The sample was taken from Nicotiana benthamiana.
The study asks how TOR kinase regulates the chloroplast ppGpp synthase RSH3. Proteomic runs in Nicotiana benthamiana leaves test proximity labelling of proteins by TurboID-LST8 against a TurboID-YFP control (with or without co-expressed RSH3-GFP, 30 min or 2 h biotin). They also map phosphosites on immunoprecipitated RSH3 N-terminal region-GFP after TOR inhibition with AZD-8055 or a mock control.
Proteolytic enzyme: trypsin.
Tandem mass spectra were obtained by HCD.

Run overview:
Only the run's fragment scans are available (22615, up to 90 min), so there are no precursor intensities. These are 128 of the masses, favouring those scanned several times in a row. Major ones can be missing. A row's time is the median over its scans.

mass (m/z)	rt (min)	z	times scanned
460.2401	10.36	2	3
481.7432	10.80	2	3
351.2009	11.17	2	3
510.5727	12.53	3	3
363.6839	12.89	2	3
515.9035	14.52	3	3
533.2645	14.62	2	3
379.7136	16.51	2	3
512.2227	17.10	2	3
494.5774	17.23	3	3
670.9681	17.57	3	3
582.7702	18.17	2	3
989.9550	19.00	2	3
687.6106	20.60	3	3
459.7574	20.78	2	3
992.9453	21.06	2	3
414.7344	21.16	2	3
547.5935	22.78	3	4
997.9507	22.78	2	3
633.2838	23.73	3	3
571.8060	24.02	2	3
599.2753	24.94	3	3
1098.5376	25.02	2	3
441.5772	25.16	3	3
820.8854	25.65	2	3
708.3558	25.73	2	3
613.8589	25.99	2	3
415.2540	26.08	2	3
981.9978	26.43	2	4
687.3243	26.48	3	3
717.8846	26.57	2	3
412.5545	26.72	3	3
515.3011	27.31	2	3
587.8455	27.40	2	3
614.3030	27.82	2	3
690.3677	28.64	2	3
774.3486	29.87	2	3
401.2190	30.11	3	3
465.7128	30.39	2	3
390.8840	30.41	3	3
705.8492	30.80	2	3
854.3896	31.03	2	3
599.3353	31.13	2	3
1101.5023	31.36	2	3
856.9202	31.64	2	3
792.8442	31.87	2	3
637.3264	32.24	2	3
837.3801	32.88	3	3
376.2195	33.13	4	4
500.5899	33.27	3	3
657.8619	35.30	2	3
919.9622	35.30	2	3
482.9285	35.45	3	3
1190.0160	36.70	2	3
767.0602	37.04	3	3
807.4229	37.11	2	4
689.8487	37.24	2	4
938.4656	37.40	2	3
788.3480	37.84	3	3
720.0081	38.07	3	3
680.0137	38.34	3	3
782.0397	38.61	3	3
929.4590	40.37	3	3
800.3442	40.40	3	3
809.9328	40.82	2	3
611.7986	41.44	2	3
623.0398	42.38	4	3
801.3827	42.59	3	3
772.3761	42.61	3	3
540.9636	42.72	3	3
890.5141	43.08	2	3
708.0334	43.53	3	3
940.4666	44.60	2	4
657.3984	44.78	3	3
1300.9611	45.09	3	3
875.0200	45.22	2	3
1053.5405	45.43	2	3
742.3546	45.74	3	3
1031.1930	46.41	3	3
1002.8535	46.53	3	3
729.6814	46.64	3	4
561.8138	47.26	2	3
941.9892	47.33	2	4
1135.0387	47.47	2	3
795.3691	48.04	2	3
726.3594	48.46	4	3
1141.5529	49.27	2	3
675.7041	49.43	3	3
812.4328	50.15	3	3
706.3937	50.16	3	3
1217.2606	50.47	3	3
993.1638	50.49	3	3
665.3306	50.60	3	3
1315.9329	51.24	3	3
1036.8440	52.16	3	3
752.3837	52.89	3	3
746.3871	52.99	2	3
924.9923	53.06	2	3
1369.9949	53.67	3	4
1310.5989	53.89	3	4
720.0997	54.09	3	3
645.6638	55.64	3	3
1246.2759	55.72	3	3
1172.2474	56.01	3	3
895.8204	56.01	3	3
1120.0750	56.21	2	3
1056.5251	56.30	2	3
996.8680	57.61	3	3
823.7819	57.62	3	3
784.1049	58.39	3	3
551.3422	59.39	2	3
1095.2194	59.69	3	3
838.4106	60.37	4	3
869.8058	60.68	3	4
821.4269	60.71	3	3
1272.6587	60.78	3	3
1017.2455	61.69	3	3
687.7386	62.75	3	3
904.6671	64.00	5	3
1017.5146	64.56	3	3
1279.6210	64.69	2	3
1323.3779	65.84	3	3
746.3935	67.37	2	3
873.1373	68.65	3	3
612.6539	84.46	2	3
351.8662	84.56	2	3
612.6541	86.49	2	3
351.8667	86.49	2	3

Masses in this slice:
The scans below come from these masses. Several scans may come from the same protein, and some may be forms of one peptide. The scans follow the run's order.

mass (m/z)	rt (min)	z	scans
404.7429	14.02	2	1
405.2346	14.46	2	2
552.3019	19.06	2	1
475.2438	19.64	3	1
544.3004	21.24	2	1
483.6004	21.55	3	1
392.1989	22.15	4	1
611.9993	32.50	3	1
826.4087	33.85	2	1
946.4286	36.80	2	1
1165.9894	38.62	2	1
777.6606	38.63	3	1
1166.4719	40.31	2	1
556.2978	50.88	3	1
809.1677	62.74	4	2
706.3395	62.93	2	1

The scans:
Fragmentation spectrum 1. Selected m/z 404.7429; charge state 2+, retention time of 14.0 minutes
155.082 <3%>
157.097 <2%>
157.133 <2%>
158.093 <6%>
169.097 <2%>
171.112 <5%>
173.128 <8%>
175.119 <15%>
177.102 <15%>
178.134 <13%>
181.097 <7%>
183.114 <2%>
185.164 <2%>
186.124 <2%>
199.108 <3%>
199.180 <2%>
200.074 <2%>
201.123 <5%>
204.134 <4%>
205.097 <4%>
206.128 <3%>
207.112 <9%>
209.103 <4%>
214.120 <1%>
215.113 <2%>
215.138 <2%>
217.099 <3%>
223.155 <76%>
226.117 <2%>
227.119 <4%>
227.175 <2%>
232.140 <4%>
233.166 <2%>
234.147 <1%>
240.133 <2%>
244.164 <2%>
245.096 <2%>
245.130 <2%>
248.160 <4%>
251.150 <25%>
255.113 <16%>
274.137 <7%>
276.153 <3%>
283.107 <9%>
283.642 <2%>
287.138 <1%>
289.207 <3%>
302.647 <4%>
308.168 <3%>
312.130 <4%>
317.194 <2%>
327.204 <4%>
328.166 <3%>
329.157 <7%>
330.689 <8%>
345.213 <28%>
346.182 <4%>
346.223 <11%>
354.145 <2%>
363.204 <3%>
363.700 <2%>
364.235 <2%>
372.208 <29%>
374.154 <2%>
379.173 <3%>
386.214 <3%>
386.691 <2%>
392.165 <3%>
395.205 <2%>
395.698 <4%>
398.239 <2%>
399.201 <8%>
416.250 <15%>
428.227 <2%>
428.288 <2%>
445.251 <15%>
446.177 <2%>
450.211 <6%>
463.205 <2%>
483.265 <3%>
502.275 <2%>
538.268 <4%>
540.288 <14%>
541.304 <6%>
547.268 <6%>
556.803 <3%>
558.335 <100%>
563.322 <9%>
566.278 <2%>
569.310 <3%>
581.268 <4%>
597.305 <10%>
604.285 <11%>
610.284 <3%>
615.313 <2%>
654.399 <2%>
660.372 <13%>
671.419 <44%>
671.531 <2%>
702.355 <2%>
Peptide call: HILVNGR
How sure: near certain, 99%
Not ruled out: none found
Labelled peaks: {"y1-NH3": 158.093, "y1": 175.119, "internal VN-CO": 186.124, "internal IL-CO": 199.180, "internal VN": 214.120, "y2-NH3": 215.113, "a2": 223.155, "internal IL": 227.175, "y2": 232.140, "b2": 251.150, "internal LVN": 327.204, "y3-NH3": 329.157, "y3": 346.182, "b3-H2O": 346.223, "b3": 364.235, "y4-NH3": 428.227, "y4": 445.251, "y5-NH3": 541.304, "y5": 558.335, "y6-NH3": 654.399, "y6": 671.419}

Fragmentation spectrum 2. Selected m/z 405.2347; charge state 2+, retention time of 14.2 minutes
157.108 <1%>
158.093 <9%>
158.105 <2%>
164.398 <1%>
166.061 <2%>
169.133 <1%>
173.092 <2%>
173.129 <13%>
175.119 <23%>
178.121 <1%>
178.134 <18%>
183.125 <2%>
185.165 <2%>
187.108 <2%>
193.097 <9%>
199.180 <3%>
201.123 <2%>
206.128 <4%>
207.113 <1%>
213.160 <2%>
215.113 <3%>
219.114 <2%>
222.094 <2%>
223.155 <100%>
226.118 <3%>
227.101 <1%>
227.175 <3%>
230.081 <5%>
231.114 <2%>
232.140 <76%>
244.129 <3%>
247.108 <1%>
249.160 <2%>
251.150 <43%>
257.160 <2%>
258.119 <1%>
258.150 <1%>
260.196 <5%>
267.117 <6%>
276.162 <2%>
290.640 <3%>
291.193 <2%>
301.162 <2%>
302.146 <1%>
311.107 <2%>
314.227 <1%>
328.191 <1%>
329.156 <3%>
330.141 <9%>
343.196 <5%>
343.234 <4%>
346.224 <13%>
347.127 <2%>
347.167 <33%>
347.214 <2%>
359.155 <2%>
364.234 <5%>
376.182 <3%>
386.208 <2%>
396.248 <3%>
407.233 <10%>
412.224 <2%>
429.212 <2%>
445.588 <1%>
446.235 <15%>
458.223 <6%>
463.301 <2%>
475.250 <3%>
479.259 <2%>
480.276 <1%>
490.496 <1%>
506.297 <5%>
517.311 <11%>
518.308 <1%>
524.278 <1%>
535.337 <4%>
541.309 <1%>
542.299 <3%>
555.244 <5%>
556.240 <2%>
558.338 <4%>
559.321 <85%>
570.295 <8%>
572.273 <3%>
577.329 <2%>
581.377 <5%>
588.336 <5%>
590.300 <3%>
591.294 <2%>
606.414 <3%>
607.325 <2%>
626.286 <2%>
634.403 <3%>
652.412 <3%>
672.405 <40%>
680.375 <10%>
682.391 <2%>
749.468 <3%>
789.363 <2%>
Against scan 1, the neutral mass is about 0.98 Da heavier. Shared peaks include that scan's b2, b3, y1 and y2. Moved by the same mass: scan 1's y3 to 347.167, y4 to 446.235, y5 to 559.321, y6 to 672.405.
Peptide call: HILVN[Deamidated]GR
How sure: near certain, 99%
Not ruled out: none found
Labelled peaks: {"y1-H2O": 157.108, "y1-NH3": 158.093, "y1": 175.119, "internal LV-CO": 185.165, "internal IL-CO": 199.180, "internal LV": 213.160, "y2-NH3": 215.113, "a2": 223.155, "internal IL": 227.175, "y2": 232.140, "b2": 251.150, "y6-NH3^2": 328.191, "y3-H2O": 329.156, "y3-NH3": 330.141, "b3-H2O": 346.224, "y3": 347.167, "b3": 364.234, "y4-NH3": 429.212, "y4": 446.235, "b4": 463.301, "y5-NH3": 542.299, "y5": 559.321, "y6": 672.405}

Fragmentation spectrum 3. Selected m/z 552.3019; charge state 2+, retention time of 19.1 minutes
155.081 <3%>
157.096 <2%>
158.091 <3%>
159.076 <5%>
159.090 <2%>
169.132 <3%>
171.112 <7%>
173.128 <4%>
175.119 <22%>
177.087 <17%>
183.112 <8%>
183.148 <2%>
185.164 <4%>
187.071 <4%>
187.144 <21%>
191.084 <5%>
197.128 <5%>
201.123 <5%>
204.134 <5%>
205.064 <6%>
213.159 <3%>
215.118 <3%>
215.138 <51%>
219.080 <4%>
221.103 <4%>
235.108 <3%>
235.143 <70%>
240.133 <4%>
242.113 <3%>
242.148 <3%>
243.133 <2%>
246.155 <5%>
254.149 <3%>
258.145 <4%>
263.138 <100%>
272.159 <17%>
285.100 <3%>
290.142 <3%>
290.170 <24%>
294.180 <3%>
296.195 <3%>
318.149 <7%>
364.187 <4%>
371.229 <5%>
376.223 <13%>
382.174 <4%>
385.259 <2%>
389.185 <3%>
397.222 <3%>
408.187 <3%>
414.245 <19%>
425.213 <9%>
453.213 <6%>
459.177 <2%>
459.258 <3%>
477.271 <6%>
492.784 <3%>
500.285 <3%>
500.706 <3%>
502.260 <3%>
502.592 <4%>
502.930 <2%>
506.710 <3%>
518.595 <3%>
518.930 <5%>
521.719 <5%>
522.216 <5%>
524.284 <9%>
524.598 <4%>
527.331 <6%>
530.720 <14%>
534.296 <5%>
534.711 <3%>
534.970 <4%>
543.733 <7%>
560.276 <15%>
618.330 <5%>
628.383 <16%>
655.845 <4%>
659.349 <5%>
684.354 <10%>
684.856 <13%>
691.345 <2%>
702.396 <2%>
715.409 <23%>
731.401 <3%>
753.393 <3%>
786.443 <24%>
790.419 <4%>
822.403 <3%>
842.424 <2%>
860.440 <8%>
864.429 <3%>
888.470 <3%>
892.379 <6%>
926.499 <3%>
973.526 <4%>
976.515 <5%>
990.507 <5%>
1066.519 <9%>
Peptide call: LGM[Oxidation]ASTIPAAR
How sure: very likely, 90%
Not ruled out: none found
Labelled peaks: {"y1-NH3": 158.091, "b2": 171.112, "y1": 175.119, "y2": 246.155, "b3-CH4SO": 254.149, "b3": 318.149, "b4": 389.185, "y4-NH3": 397.222, "y4": 414.245, "y5": 527.331, "y6": 628.383, "y7": 715.409, "y8": 786.443, "y10-CH4SO": 926.499, "y10": 990.507}

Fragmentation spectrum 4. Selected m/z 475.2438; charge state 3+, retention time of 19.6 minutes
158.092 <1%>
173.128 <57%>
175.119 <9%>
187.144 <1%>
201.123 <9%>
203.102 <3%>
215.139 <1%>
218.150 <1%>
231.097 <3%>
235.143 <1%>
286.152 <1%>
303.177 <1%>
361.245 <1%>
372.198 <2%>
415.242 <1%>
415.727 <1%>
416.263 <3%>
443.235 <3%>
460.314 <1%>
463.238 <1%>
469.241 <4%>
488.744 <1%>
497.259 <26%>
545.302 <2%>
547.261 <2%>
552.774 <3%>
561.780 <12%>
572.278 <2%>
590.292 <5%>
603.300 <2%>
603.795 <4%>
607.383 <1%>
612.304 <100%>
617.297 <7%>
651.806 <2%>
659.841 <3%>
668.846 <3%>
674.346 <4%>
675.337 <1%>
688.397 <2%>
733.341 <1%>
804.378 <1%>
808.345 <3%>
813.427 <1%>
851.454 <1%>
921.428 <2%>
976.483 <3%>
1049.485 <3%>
Peptide call: SLTEYREEIQR
How sure: near certain, 99%
Not ruled out: none found
Labelled peaks: {"y1-NH3": 158.092, "a2": 173.128, "y1": 175.119, "internal LT-CO": 187.144, "b2": 201.123, "internal TE-CO": 203.102, "internal LT": 215.139, "internal TE": 231.097, "y2-NH3": 286.152, "y2": 303.177, "y6^2": 415.727, "y3": 416.263, "precursor-H2O^3": 469.241, "y7-NH3^2": 488.744, "y7^2": 497.259, "y4": 545.302, "y8^2": 561.780, "y9-H2O^2": 603.300, "y9-NH3^2": 603.795, "y9^2": 612.304, "y10-H2O^2": 659.841, "y10^2": 668.846, "y5": 674.346, "y6-NH3": 813.427, "y7-NH3": 976.483}
Another precursor seems to contribute: RTNAENEFVTIK, 3+, precursor 474.58. Ions: y3 361.245, b3 372.198, b4 443.235, y4 460.314, b5 572.278, y5 607.383

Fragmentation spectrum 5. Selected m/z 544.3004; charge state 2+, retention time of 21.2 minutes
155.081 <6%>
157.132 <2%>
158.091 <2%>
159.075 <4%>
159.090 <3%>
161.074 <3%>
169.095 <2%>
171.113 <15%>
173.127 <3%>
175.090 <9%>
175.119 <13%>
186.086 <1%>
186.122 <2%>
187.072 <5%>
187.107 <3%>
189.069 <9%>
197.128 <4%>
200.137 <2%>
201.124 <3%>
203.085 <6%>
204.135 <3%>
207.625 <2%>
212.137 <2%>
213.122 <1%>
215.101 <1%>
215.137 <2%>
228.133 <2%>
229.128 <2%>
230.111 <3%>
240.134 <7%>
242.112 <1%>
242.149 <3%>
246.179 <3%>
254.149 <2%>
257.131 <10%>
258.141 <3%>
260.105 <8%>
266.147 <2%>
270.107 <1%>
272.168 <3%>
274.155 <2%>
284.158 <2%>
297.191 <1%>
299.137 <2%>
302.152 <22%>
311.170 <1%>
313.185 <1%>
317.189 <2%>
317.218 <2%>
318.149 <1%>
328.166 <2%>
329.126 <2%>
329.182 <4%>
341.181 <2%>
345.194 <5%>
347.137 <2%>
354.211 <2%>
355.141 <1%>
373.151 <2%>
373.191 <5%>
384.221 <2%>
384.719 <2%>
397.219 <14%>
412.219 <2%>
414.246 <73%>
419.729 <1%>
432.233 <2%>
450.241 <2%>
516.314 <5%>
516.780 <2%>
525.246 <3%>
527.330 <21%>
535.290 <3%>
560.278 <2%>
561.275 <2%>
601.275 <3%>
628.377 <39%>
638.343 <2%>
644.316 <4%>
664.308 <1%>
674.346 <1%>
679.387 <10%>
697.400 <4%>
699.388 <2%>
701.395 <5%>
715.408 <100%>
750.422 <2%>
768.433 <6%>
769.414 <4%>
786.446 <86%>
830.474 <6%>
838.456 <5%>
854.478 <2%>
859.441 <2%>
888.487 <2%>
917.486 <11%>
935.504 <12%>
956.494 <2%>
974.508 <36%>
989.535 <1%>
Relative to scan 3, this peptide measures about 16.00 Da lighter. Recurring here: scan 3's b2, y1, y4, y5, y6, y7 and y8. Shifted by that mass: scan 3's b3 to 302.152, b4 to 373.191, y10 to 974.508.
Peptide call: LGMASTIPAAR
How sure: near certain, 99%
Not ruled out: none found
Labelled peaks: {"y1-NH3": 158.091, "internal AS": 159.075, "internal GM-CO": 161.074, "internal PA": 169.095, "b2": 171.113, "internal MA-CO": 175.090, "y1": 175.119, "internal GM": 189.069, "internal TI-H2O": 197.128, "internal MA": 203.085, "internal TI": 215.137, "y2-NH3": 229.128, "internal PAA": 240.134, "internal GMA": 260.105, "a3": 274.155, "b3": 302.152, "y3": 317.189, "a4": 345.194, "internal GMAS": 347.137, "b4": 373.191, "y8-H2O^2": 384.719, "y4-NH3": 397.219, "y4": 414.246, "y9-H2O^2": 450.241, "y5": 527.330, "precursor-H2O^2": 535.290, "b6": 561.275, "y6": 628.377, "b7": 674.346, "y7-H2O": 697.400, "y7": 715.408, "y8-H2O": 768.433, "y8-NH3": 769.414, "y8": 786.446, "y9": 917.486, "y10-H2O": 956.494, "y10": 974.508}

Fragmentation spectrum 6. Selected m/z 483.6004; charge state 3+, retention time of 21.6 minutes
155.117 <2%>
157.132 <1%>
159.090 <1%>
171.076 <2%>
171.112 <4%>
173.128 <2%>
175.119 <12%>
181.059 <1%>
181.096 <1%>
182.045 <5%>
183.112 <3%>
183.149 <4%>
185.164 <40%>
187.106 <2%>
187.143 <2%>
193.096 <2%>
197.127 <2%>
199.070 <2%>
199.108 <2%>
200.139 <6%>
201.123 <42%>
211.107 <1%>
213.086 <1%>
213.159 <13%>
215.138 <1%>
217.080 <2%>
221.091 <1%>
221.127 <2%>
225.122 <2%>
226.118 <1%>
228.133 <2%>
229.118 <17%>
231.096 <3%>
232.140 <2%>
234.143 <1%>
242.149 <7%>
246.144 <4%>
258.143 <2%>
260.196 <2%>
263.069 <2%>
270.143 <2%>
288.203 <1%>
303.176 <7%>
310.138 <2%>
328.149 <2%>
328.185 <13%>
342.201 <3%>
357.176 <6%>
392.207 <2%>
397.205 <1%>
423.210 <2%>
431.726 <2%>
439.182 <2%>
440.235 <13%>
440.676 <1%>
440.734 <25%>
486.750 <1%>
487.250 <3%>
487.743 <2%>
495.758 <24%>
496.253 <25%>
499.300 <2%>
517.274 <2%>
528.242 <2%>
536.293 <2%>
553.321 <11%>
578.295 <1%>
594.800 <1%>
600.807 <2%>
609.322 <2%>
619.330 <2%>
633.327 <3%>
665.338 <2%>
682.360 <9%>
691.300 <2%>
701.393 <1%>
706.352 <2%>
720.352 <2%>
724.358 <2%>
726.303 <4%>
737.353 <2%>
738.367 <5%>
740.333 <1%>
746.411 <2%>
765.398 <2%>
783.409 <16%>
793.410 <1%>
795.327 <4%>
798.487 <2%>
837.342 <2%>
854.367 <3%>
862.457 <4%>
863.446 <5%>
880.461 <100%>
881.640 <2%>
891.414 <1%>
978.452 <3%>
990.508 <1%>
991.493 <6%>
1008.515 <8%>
Peptide call: VLDIQPTEIHQR
How sure: near certain, 99%
Not ruled out: none found
Labelled peaks: {"internal PT-CO": 171.112, "y1": 175.119, "internal PT-H2O": 181.096, "a2": 185.164, "internal PT": 199.108, "internal LD-CO": 201.123, "internal TE-H2O": 213.086, "b2": 213.159, "internal QP": 226.118, "internal LD": 229.118, "internal TE": 231.096, "internal IQ": 242.149, "y2": 303.176, "internal PTE-H2O": 310.138, "internal PTE": 328.149, "b3": 328.185, "internal LDI": 342.201, "internal DIQ": 357.176, "y6^2": 392.207, "y3-NH3": 423.210, "y7-H2O^2": 431.726, "y3": 440.235, "y7^2": 440.734, "y8-H2O^2": 495.758, "y8-NH3^2": 496.253, "y4-NH3": 536.293, "y4": 553.321, "internal PTEIH": 578.295, "y5-NH3": 665.338, "y5": 682.360, "internal PTEIHQ": 706.352, "y6-H2O": 765.398, "y6": 783.409, "y7-H2O": 862.457, "y7": 880.461, "y8-H2O": 990.508, "y8-NH3": 991.493, "y8": 1008.515}

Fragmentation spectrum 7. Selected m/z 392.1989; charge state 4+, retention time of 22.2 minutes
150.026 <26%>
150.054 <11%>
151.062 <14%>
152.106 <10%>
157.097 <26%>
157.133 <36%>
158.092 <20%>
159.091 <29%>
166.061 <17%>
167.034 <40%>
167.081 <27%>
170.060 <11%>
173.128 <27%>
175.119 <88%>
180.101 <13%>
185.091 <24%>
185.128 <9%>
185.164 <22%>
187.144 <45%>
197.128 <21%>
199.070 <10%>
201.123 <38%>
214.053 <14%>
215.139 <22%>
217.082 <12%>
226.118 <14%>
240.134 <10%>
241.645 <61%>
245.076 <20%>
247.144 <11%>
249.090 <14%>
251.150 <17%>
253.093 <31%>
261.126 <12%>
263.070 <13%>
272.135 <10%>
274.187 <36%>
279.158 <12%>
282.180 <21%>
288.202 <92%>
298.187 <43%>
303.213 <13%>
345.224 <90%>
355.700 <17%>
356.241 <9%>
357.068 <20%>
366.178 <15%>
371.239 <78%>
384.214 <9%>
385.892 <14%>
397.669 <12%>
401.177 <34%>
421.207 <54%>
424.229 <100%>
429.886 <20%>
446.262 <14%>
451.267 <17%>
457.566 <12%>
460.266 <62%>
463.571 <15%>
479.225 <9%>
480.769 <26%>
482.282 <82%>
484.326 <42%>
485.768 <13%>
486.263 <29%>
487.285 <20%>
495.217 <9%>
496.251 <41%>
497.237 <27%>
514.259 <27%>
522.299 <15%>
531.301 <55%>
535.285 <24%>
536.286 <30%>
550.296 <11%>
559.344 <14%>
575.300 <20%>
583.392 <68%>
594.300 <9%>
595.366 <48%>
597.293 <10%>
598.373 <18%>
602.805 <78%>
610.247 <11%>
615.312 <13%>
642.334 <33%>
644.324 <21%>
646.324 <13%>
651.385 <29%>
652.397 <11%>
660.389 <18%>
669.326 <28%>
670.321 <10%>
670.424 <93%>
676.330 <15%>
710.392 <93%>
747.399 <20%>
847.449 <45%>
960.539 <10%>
Peptide call: LNM[Oxidation]DEVHDIHGLR as its M+1 isotope
How sure: very likely, 85%
Not ruled out: none found
Labelled peaks: {"y1-NH3": 158.092, "y1": 175.119, "y4^2": 241.645, "y2": 288.202, "y5^2": 298.187, "y3": 345.224, "y6^2": 355.700, "internal EVH": 366.178, "y7^2": 424.229, "y4": 482.282, "y5": 595.366, "y6": 710.392, "y7": 847.449}

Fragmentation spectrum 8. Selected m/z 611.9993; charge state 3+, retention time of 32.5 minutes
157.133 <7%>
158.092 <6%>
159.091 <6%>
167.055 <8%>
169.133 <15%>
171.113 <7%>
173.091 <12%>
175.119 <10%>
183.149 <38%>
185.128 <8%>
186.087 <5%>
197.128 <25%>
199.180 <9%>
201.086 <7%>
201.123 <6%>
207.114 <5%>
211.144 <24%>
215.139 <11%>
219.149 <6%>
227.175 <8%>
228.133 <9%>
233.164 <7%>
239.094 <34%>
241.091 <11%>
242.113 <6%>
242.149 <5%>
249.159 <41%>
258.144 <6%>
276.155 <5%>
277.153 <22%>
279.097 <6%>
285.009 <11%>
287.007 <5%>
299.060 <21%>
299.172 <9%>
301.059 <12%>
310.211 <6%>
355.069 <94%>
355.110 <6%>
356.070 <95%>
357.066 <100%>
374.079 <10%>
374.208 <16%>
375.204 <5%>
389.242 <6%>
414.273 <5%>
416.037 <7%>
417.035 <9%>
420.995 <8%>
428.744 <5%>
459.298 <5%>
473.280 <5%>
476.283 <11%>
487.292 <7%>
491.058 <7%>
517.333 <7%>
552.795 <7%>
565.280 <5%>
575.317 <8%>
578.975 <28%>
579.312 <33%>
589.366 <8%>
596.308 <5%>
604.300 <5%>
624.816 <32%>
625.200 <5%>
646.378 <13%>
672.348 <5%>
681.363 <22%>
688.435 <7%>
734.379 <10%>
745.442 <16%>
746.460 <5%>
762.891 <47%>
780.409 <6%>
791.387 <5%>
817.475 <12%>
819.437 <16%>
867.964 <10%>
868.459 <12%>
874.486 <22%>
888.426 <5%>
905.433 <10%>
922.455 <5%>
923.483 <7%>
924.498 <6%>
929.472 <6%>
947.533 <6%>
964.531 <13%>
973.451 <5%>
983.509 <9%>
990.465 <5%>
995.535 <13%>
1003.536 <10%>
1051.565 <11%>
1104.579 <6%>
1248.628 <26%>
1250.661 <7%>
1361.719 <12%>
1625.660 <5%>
Peptide call: VPLYIGSTEEVEKLEK
How sure: near certain, 99%
Not ruled out: none found
Labelled peaks: {"a2": 169.133, "b2": 197.128, "y2-H2O": 258.144, "y2": 276.155, "b3": 310.211, "internal PLY": 374.208, "y3": 389.242, "y7-H2O^2": 428.744, "b4": 473.280, "internal PLYI": 487.292, "y4": 517.333, "y9^2": 552.795, "y15^3": 578.975, "y15^3 13C": 579.312, "y10^2": 596.308, "y11^2": 624.816, "y5": 646.378, "y12-H2O^2": 672.348, "y12^2": 681.363, "y6": 745.442, "y13^2": 762.891, "y14^2": 819.437, "y15^2": 867.964, "y15^2 13C": 868.459, "y7": 874.486, "y8": 1003.536, "y9": 1104.579, "y11": 1248.628, "y12": 1361.719}

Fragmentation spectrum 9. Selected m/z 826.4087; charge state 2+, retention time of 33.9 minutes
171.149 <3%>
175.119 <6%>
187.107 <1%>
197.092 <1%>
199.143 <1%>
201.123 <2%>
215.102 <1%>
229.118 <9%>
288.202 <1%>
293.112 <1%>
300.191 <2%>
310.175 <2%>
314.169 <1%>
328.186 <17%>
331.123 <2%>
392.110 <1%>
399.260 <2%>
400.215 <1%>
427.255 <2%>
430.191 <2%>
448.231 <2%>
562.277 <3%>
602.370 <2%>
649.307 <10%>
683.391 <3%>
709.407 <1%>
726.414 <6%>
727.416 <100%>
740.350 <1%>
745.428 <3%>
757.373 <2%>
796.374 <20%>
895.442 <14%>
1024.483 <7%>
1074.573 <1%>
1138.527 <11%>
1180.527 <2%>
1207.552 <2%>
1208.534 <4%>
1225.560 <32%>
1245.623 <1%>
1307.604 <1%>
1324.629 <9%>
Peptide call: LDVVSNEVFSNC[Carbamidomethyl]LR
How sure: near certain, 99%
Not ruled out: none found
Labelled peaks: {"internal VV-CO": 171.149, "y1": 175.119, "internal VS": 187.107, "internal VV": 199.143, "a2": 201.123, "internal DV": 215.102, "b2": 229.118, "y2": 288.202, "a3": 300.191, "b3-H2O": 310.175, "internal DVV": 314.169, "b3": 328.186, "internal SNE": 331.123, "a4": 399.260, "internal VVSN": 400.215, "b4": 427.255, "internal VSNE": 430.191, "y3": 448.231, "y4": 562.277, "y5": 649.307, "b7-NH3": 740.350, "b7": 757.373, "y6": 796.374, "y7": 895.442, "y8": 1024.483, "y9": 1138.527, "y10-H2O": 1207.552, "y10-NH3": 1208.534, "y10": 1225.560, "y11-NH3": 1307.604, "y11": 1324.629}

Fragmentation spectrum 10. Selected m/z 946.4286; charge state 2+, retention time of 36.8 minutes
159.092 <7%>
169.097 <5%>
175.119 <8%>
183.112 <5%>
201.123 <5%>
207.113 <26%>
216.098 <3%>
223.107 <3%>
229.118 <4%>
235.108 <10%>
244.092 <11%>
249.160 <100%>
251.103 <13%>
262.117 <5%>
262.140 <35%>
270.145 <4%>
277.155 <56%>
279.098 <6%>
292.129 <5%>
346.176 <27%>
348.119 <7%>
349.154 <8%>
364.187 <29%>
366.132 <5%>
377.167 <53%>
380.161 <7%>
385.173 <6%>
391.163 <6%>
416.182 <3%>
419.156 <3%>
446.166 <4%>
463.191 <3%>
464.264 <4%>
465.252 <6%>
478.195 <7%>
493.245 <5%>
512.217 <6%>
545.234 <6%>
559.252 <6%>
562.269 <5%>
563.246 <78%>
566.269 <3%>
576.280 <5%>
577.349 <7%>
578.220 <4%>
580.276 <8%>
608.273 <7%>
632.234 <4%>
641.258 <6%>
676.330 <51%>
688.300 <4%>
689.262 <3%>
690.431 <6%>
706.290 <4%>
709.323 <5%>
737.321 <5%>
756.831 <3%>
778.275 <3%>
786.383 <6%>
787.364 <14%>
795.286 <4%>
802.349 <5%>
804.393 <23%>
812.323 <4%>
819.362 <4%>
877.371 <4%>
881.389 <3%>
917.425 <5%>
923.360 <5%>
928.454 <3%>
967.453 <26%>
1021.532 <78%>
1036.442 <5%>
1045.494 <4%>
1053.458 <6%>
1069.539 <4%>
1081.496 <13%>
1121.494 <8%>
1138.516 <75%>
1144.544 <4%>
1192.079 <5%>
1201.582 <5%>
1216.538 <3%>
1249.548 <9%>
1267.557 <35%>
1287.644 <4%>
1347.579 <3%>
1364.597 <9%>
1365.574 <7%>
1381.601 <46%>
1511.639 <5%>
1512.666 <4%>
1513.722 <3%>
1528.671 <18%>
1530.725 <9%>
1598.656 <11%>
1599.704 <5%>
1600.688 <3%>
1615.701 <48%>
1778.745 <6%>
Peptide call: IYSFNEGNYQLWDDK
How sure: near certain, 99%
Not ruled out: none found
Labelled peaks: {"imm. W": 159.092, "internal SF-CO": 207.113, "internal NE-CO": 216.098, "internal YS-CO": 223.107, "internal SF": 235.108, "internal NE": 244.092, "a2": 249.160, "internal YS": 251.103, "internal FN": 262.117, "y2": 262.140, "b2": 277.155, "internal YQ": 292.129, "b3-H2O": 346.176, "b3": 364.187, "y3": 377.167, "internal FNE": 391.163, "internal GNYQ": 463.191, "internal SFNE": 478.195, "b4-H2O": 493.245, "internal YSFN": 512.217, "y4-H2O": 545.234, "y4": 563.246, "b5-NH3": 608.273, "y5": 676.330, "b6-NH3": 737.321, "y6-H2O": 786.383, "y6-NH3": 787.364, "y6": 804.393, "y7": 967.453, "y8": 1081.496, "y9-NH3": 1121.494, "y9": 1138.516, "y10-H2O": 1249.548, "y10": 1267.557, "y11": 1381.601, "y12-NH3": 1511.639, "y12": 1528.671, "y13": 1615.701}

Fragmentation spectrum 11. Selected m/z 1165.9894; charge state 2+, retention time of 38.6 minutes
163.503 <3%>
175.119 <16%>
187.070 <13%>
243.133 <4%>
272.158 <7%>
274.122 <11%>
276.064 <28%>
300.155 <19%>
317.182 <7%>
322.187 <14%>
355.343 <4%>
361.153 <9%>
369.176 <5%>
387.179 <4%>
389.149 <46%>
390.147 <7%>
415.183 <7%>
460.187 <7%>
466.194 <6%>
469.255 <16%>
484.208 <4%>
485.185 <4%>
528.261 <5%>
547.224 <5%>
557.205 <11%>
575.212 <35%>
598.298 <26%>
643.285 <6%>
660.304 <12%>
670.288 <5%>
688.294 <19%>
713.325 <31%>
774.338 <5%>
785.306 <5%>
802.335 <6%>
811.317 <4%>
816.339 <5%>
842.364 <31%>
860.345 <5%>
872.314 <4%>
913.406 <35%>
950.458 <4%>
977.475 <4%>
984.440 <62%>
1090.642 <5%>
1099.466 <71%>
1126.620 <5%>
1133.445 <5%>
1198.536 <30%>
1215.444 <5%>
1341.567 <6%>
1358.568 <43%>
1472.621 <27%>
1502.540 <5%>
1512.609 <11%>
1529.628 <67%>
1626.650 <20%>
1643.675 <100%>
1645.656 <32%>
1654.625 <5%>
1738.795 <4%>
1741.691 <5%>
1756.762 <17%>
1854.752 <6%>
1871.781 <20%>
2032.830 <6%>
Peptide call: GEIC[Carbamidomethyl]DINGNC[Carbamidomethyl]VDAAEDEFFR
How sure: near certain, 99%
Not ruled out: none found
Labelled peaks: {"y1": 175.119, "b2": 187.070, "internal EI": 243.133, "a3": 272.158, "internal IC[Carbamidomethyl]": 274.122, "internal C[Carbamidomethyl]D": 276.064, "b3": 300.155, "y2": 322.187, "internal IC[Carbamidomethyl]D": 389.149, "b4": 460.187, "y3": 469.255, "b5-H2O": 557.205, "b5": 575.212, "y4": 598.298, "a6": 660.304, "b6-H2O": 670.288, "b6": 688.294, "y5": 713.325, "a7": 774.338, "b7-NH3": 785.306, "b7": 802.335, "y6": 842.364, "y7": 913.406, "y8": 984.440, "y9": 1099.466, "y10": 1198.536, "y11": 1358.568, "y12": 1472.621, "y13-NH3": 1512.609, "y13": 1529.628, "y14-NH3": 1626.650, "y14": 1643.675, "y15": 1756.762, "y16-NH3": 1854.752, "y16": 1871.781}

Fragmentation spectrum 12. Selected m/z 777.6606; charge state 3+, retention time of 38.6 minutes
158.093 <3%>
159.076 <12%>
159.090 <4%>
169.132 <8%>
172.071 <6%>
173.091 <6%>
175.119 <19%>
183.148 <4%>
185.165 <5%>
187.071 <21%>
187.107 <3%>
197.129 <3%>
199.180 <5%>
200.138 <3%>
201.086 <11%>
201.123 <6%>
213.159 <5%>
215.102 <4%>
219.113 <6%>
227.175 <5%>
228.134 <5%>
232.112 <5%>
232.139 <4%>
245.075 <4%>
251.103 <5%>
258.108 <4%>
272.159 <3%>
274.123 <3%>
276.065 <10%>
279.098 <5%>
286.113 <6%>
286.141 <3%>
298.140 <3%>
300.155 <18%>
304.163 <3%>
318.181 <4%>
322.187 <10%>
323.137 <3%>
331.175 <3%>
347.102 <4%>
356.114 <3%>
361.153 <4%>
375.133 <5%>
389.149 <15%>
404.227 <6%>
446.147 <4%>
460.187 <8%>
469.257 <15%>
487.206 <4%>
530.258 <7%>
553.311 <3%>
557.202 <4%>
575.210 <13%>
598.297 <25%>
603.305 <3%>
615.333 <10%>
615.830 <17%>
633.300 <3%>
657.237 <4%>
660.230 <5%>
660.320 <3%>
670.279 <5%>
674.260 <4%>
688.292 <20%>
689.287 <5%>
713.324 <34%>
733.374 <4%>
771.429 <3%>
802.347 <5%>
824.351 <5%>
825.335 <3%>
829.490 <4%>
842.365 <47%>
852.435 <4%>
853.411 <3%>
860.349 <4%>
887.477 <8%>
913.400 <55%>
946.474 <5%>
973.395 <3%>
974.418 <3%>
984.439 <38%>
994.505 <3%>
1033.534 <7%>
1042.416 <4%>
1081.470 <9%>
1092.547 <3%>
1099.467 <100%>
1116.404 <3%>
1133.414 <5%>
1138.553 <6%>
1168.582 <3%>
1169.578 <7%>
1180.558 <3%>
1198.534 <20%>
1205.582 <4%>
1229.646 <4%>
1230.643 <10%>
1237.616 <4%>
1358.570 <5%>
The same neutral mass as scan 11, at another charge and at about the same time. The peaks in common include scan 11's y4, y5, y6, y7, y8, y9, y10 and y11.
Peptide call: GEIC[Carbamidomethyl]DINGNC[Carbamidomethyl]VDAAEDEFFR
How sure: near certain, 99%
Not ruled out: none found
Labelled peaks: {"y1-NH3": 158.093, "a2": 159.076, "internal NG": 172.071, "internal AE-CO": 173.091, "y1": 175.119, "b2": 187.071, "internal VD-CO": 187.107, "internal IN-CO": 200.138, "internal AE": 201.086, "internal VD": 215.102, "internal IN": 228.134, "internal ED": 245.075, "internal DAA": 258.108, "a3": 272.159, "internal IC[Carbamidomethyl]": 274.123, "internal C[Carbamidomethyl]D": 276.065, "internal NGN": 286.113, "internal VDA": 286.141, "b3": 300.155, "y2": 322.187, "internal C[Carbamidomethyl]VD": 375.133, "internal IC[Carbamidomethyl]D": 389.149, "internal NGNC[Carbamidomethyl]": 446.147, "b4": 460.187, "y3": 469.257, "b5-H2O": 557.202, "b5": 575.210, "y4": 598.297, "b6-H2O": 670.279, "b6": 688.292, "y5": 713.324, "b7": 802.347, "y6-H2O": 824.351, "y6-NH3": 825.335, "y6": 842.365, "y7": 913.400, "b9": 973.395, "y8": 984.439, "y9-H2O": 1081.470, "y9": 1099.467, "b10-NH3": 1116.404, "y10": 1198.534, "y11": 1358.570}

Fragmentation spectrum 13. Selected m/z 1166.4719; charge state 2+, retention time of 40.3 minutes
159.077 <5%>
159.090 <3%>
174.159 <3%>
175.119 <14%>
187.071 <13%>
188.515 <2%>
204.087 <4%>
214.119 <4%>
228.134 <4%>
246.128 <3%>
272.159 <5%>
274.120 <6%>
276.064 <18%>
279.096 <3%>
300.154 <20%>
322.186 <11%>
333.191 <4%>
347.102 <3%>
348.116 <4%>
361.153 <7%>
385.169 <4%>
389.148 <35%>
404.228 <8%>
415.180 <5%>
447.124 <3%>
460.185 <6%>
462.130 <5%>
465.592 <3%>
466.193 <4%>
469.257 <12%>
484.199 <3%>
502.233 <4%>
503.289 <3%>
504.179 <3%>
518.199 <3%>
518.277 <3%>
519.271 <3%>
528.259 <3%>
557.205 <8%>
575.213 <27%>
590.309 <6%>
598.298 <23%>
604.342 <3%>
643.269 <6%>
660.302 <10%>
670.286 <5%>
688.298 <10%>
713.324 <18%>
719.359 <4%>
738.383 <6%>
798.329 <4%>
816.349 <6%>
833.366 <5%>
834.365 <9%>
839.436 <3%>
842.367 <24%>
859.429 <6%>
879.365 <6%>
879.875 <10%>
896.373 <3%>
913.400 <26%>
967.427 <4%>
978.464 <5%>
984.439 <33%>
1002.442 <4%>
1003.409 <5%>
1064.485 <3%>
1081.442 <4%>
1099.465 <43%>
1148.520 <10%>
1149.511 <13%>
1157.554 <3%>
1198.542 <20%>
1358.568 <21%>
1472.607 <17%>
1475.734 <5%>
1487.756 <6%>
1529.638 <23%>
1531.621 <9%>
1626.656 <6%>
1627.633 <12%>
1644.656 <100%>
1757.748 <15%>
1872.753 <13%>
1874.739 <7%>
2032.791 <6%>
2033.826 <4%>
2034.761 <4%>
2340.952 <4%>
Relative to scan 11, this peptide measures about 0.97 Da heavier. Shared peaks include scan 11's y6, y7, y8, y9, y10, y11, y12 and y13. Moved by the same mass: scan 11's y14 to 1644.656, y15 to 1757.748, y16 to 1872.753.
Peptide call: GEIC[Carbamidomethyl]DIN[Deamidated]GNC[Carbamidomethyl]VDAAEDEFFR
How sure: very likely, 90%
Not ruled out: none found
Labelled peaks: {"a2": 159.077, "y1": 175.119, "b2": 187.071, "internal IC[Carbamidomethyl]-CO": 246.128, "a3": 272.159, "internal IC[Carbamidomethyl]": 274.120, "internal C[Carbamidomethyl]D": 276.064, "b3": 300.154, "y2": 322.186, "internal IC[Carbamidomethyl]D": 389.148, "b4": 460.185, "y3": 469.257, "internal IC[Carbamidomethyl]DI": 502.233, "internal C[Carbamidomethyl]DIN[Deamidated]": 504.179, "b5-H2O": 557.205, "b5": 575.213, "y4": 598.298, "a6": 660.302, "b6-H2O": 670.286, "b6": 688.298, "y5": 713.324, "y6": 842.367, "y15^2": 879.365, "y7-NH3": 896.373, "y7": 913.400, "y8-NH3": 967.427, "y8": 984.439, "y9-H2O": 1081.442, "y9": 1099.465, "y10": 1198.542, "y11": 1358.568, "y12": 1472.607, "y13": 1529.638, "y14-H2O": 1626.656, "y14-NH3": 1627.633, "y14": 1644.656, "y15": 1757.748, "y16": 1872.753, "y17": 2032.791}

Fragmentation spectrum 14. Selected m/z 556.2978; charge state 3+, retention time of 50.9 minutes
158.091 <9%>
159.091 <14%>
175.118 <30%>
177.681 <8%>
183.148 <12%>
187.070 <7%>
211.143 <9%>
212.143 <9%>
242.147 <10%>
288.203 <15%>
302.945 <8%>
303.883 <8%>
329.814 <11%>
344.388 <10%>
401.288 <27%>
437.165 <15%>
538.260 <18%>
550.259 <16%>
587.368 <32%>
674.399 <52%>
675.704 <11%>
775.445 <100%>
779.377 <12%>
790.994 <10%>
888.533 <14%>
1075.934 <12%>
Peptide call: SGYELQTLTSWLLR
How sure: near certain, 99%
Not ruled out: none found
Labelled peaks: {"y1-NH3": 158.091, "imm. W": 159.091, "y1": 175.118, "y2": 288.203, "y3": 401.288, "b4": 437.165, "y4": 587.368, "y5": 674.399, "y6": 775.445, "y7": 888.533}

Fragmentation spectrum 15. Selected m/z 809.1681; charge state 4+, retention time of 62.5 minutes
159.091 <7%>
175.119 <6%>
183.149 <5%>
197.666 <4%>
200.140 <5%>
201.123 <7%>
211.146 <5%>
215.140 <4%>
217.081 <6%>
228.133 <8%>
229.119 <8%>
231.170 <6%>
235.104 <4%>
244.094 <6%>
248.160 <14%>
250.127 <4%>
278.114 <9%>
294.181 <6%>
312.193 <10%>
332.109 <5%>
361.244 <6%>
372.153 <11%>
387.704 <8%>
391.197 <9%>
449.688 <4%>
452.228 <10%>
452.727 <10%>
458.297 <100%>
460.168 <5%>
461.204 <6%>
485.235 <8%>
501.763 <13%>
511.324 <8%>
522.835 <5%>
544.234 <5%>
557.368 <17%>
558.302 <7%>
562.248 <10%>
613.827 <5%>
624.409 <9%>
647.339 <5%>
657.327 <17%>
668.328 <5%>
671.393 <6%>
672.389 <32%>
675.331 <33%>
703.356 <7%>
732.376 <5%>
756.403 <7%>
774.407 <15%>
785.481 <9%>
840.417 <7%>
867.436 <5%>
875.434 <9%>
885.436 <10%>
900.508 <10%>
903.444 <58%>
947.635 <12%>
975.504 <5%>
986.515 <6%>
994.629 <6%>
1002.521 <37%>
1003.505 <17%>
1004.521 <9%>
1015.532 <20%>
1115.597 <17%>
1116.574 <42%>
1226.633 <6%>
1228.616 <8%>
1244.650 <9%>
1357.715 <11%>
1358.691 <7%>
Peptide call: PFSETLVEVLYNINEQLQTDDIDVPLTK
How sure: near certain, 99%
Not ruled out: none found
Labelled peaks: {"internal PL-CO": 183.149, "internal NI-CO": 200.140, "internal VE-CO": 201.123, "internal PL": 211.146, "internal TL": 215.140, "internal SE": 217.081, "internal NI": 228.133, "internal VE": 229.119, "internal NE": 244.094, "y2": 248.160, "internal YN": 278.114, "internal PLT-H2O": 294.181, "internal PLT": 312.193, "internal TDD": 332.109, "y3": 361.244, "internal NEQ": 372.153, "internal LYN": 391.197, "y4": 458.297, "internal QTDD": 460.168, "b4": 461.204, "internal INEQ": 485.235, "b5-H2O": 544.234, "y5": 557.368, "b5": 562.248, "y11-H2O^2": 613.827, "a6": 647.339, "b6-H2O": 657.327, "y6": 672.389, "b6": 675.331, "b7-H2O": 756.403, "b7": 774.407, "y7": 785.481, "b8-H2O": 885.436, "y8": 900.508, "b8": 903.444, "b9": 1002.521, "y9": 1015.532, "b10": 1115.597, "y10": 1116.574, "y11-H2O": 1226.633, "y11": 1244.650, "y12": 1357.715}

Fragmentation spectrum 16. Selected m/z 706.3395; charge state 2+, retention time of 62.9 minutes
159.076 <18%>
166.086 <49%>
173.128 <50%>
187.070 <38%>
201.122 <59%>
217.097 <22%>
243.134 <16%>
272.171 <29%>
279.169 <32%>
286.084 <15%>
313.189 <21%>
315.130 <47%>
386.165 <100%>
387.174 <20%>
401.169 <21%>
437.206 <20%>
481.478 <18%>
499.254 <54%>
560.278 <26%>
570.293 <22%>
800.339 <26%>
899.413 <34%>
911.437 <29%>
Peptide call: DAQAIADDVFSLF
How sure: near certain, 99%
Not ruled out: none found
Labelled peaks: {"a2": 159.076, "y1": 166.086, "internal SL-CO": 173.128, "b2": 187.070, "internal SL": 201.122, "y2": 279.169, "internal QAI": 313.189, "b3": 315.130, "b4": 386.165, "internal ADDV": 401.169, "b5": 499.254, "b6": 570.293, "b8": 800.339, "b9": 899.413}

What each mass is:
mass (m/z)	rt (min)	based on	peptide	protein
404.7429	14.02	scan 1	HILVNGR	rps4
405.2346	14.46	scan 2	HILVN[Deamidated]GR	rps4
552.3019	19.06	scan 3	LGM[Oxidation]ASTIPAAR	rps4
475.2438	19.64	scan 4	SLTEYREEIQR	GTP diphosphokinase (A0A1U7XXE4)
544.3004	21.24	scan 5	LGMASTIPAAR	rps4
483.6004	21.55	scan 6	VLDIQPTEIHQR	fructose-bisphosphatase (A0A1U7WV18)
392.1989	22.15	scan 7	LNM[Oxidation]DEVHDIHGLR as its M+1 isotope	GTP diphosphokinase (A0A1U7XXE4)
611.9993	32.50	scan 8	VPLYIGSTEEVEKLEK	fructose-bisphosphatase (A0A1U7WV18)
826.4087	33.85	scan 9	LDVVSNEVFSNC[Carbamidomethyl]LR	fructose-bisphosphatase (A0A1U7WV18)
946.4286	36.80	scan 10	IYSFNEGNYQLWDDK	fructose-bisphosphatase (A0A1U7WV18)
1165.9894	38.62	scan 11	GEIC[Carbamidomethyl]DINGNC[Carbamidomethyl]VDAAEDEFFR	a variant or close relative of ATPC
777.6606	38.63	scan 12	GEIC[Carbamidomethyl]DINGNC[Carbamidomethyl]VDAAEDEFFR	a variant or close relative of ATPC
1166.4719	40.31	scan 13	GEIC[Carbamidomethyl]DIN[Deamidated]GNC[Carbamidomethyl]VDAAEDEFFR	a variant or close relative of ATPC
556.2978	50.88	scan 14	SGYELQTLTSWLLR	fructose-bisphosphatase (A0A1U7WV18)
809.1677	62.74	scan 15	PFSETLVEVLYNINEQLQTDDIDVPLTK	ATPC
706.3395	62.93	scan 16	DAQAIADDVFSLF	ATPC

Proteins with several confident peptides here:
- Scans 1, 2, 3 and 5: 2 peptides of Small ribosomal subunit protein uS4c (rps4, Q3C1H5, Nicotiana sylvestris). These scans cover residues 98-108 and 115-121 of its 201 residues.
- Scans 4 and 7: 2 peptides of GTP diphosphokinase (LOC104242241, A0A1U7XXE4, Nicotiana sylvestris). These scans cover residues 452-464 and 688-698 of its 718 residues.
- Scans 6, 8, 9, 10 and 14: 5 peptides of fructose-bisphosphatase (LOC104232283, A0A1U7WV18, Nicotiana sylvestris). These scans cover residues 70-83, 137-150, 286-300 and 380-407 of its 410 residues.
- Scans 11, 12, 13, 15 and 16: 3 peptides of ATP synthase gamma chain, chloroplastic (ATPC, P29790, Nicotiana tabacum) or of its close relatives.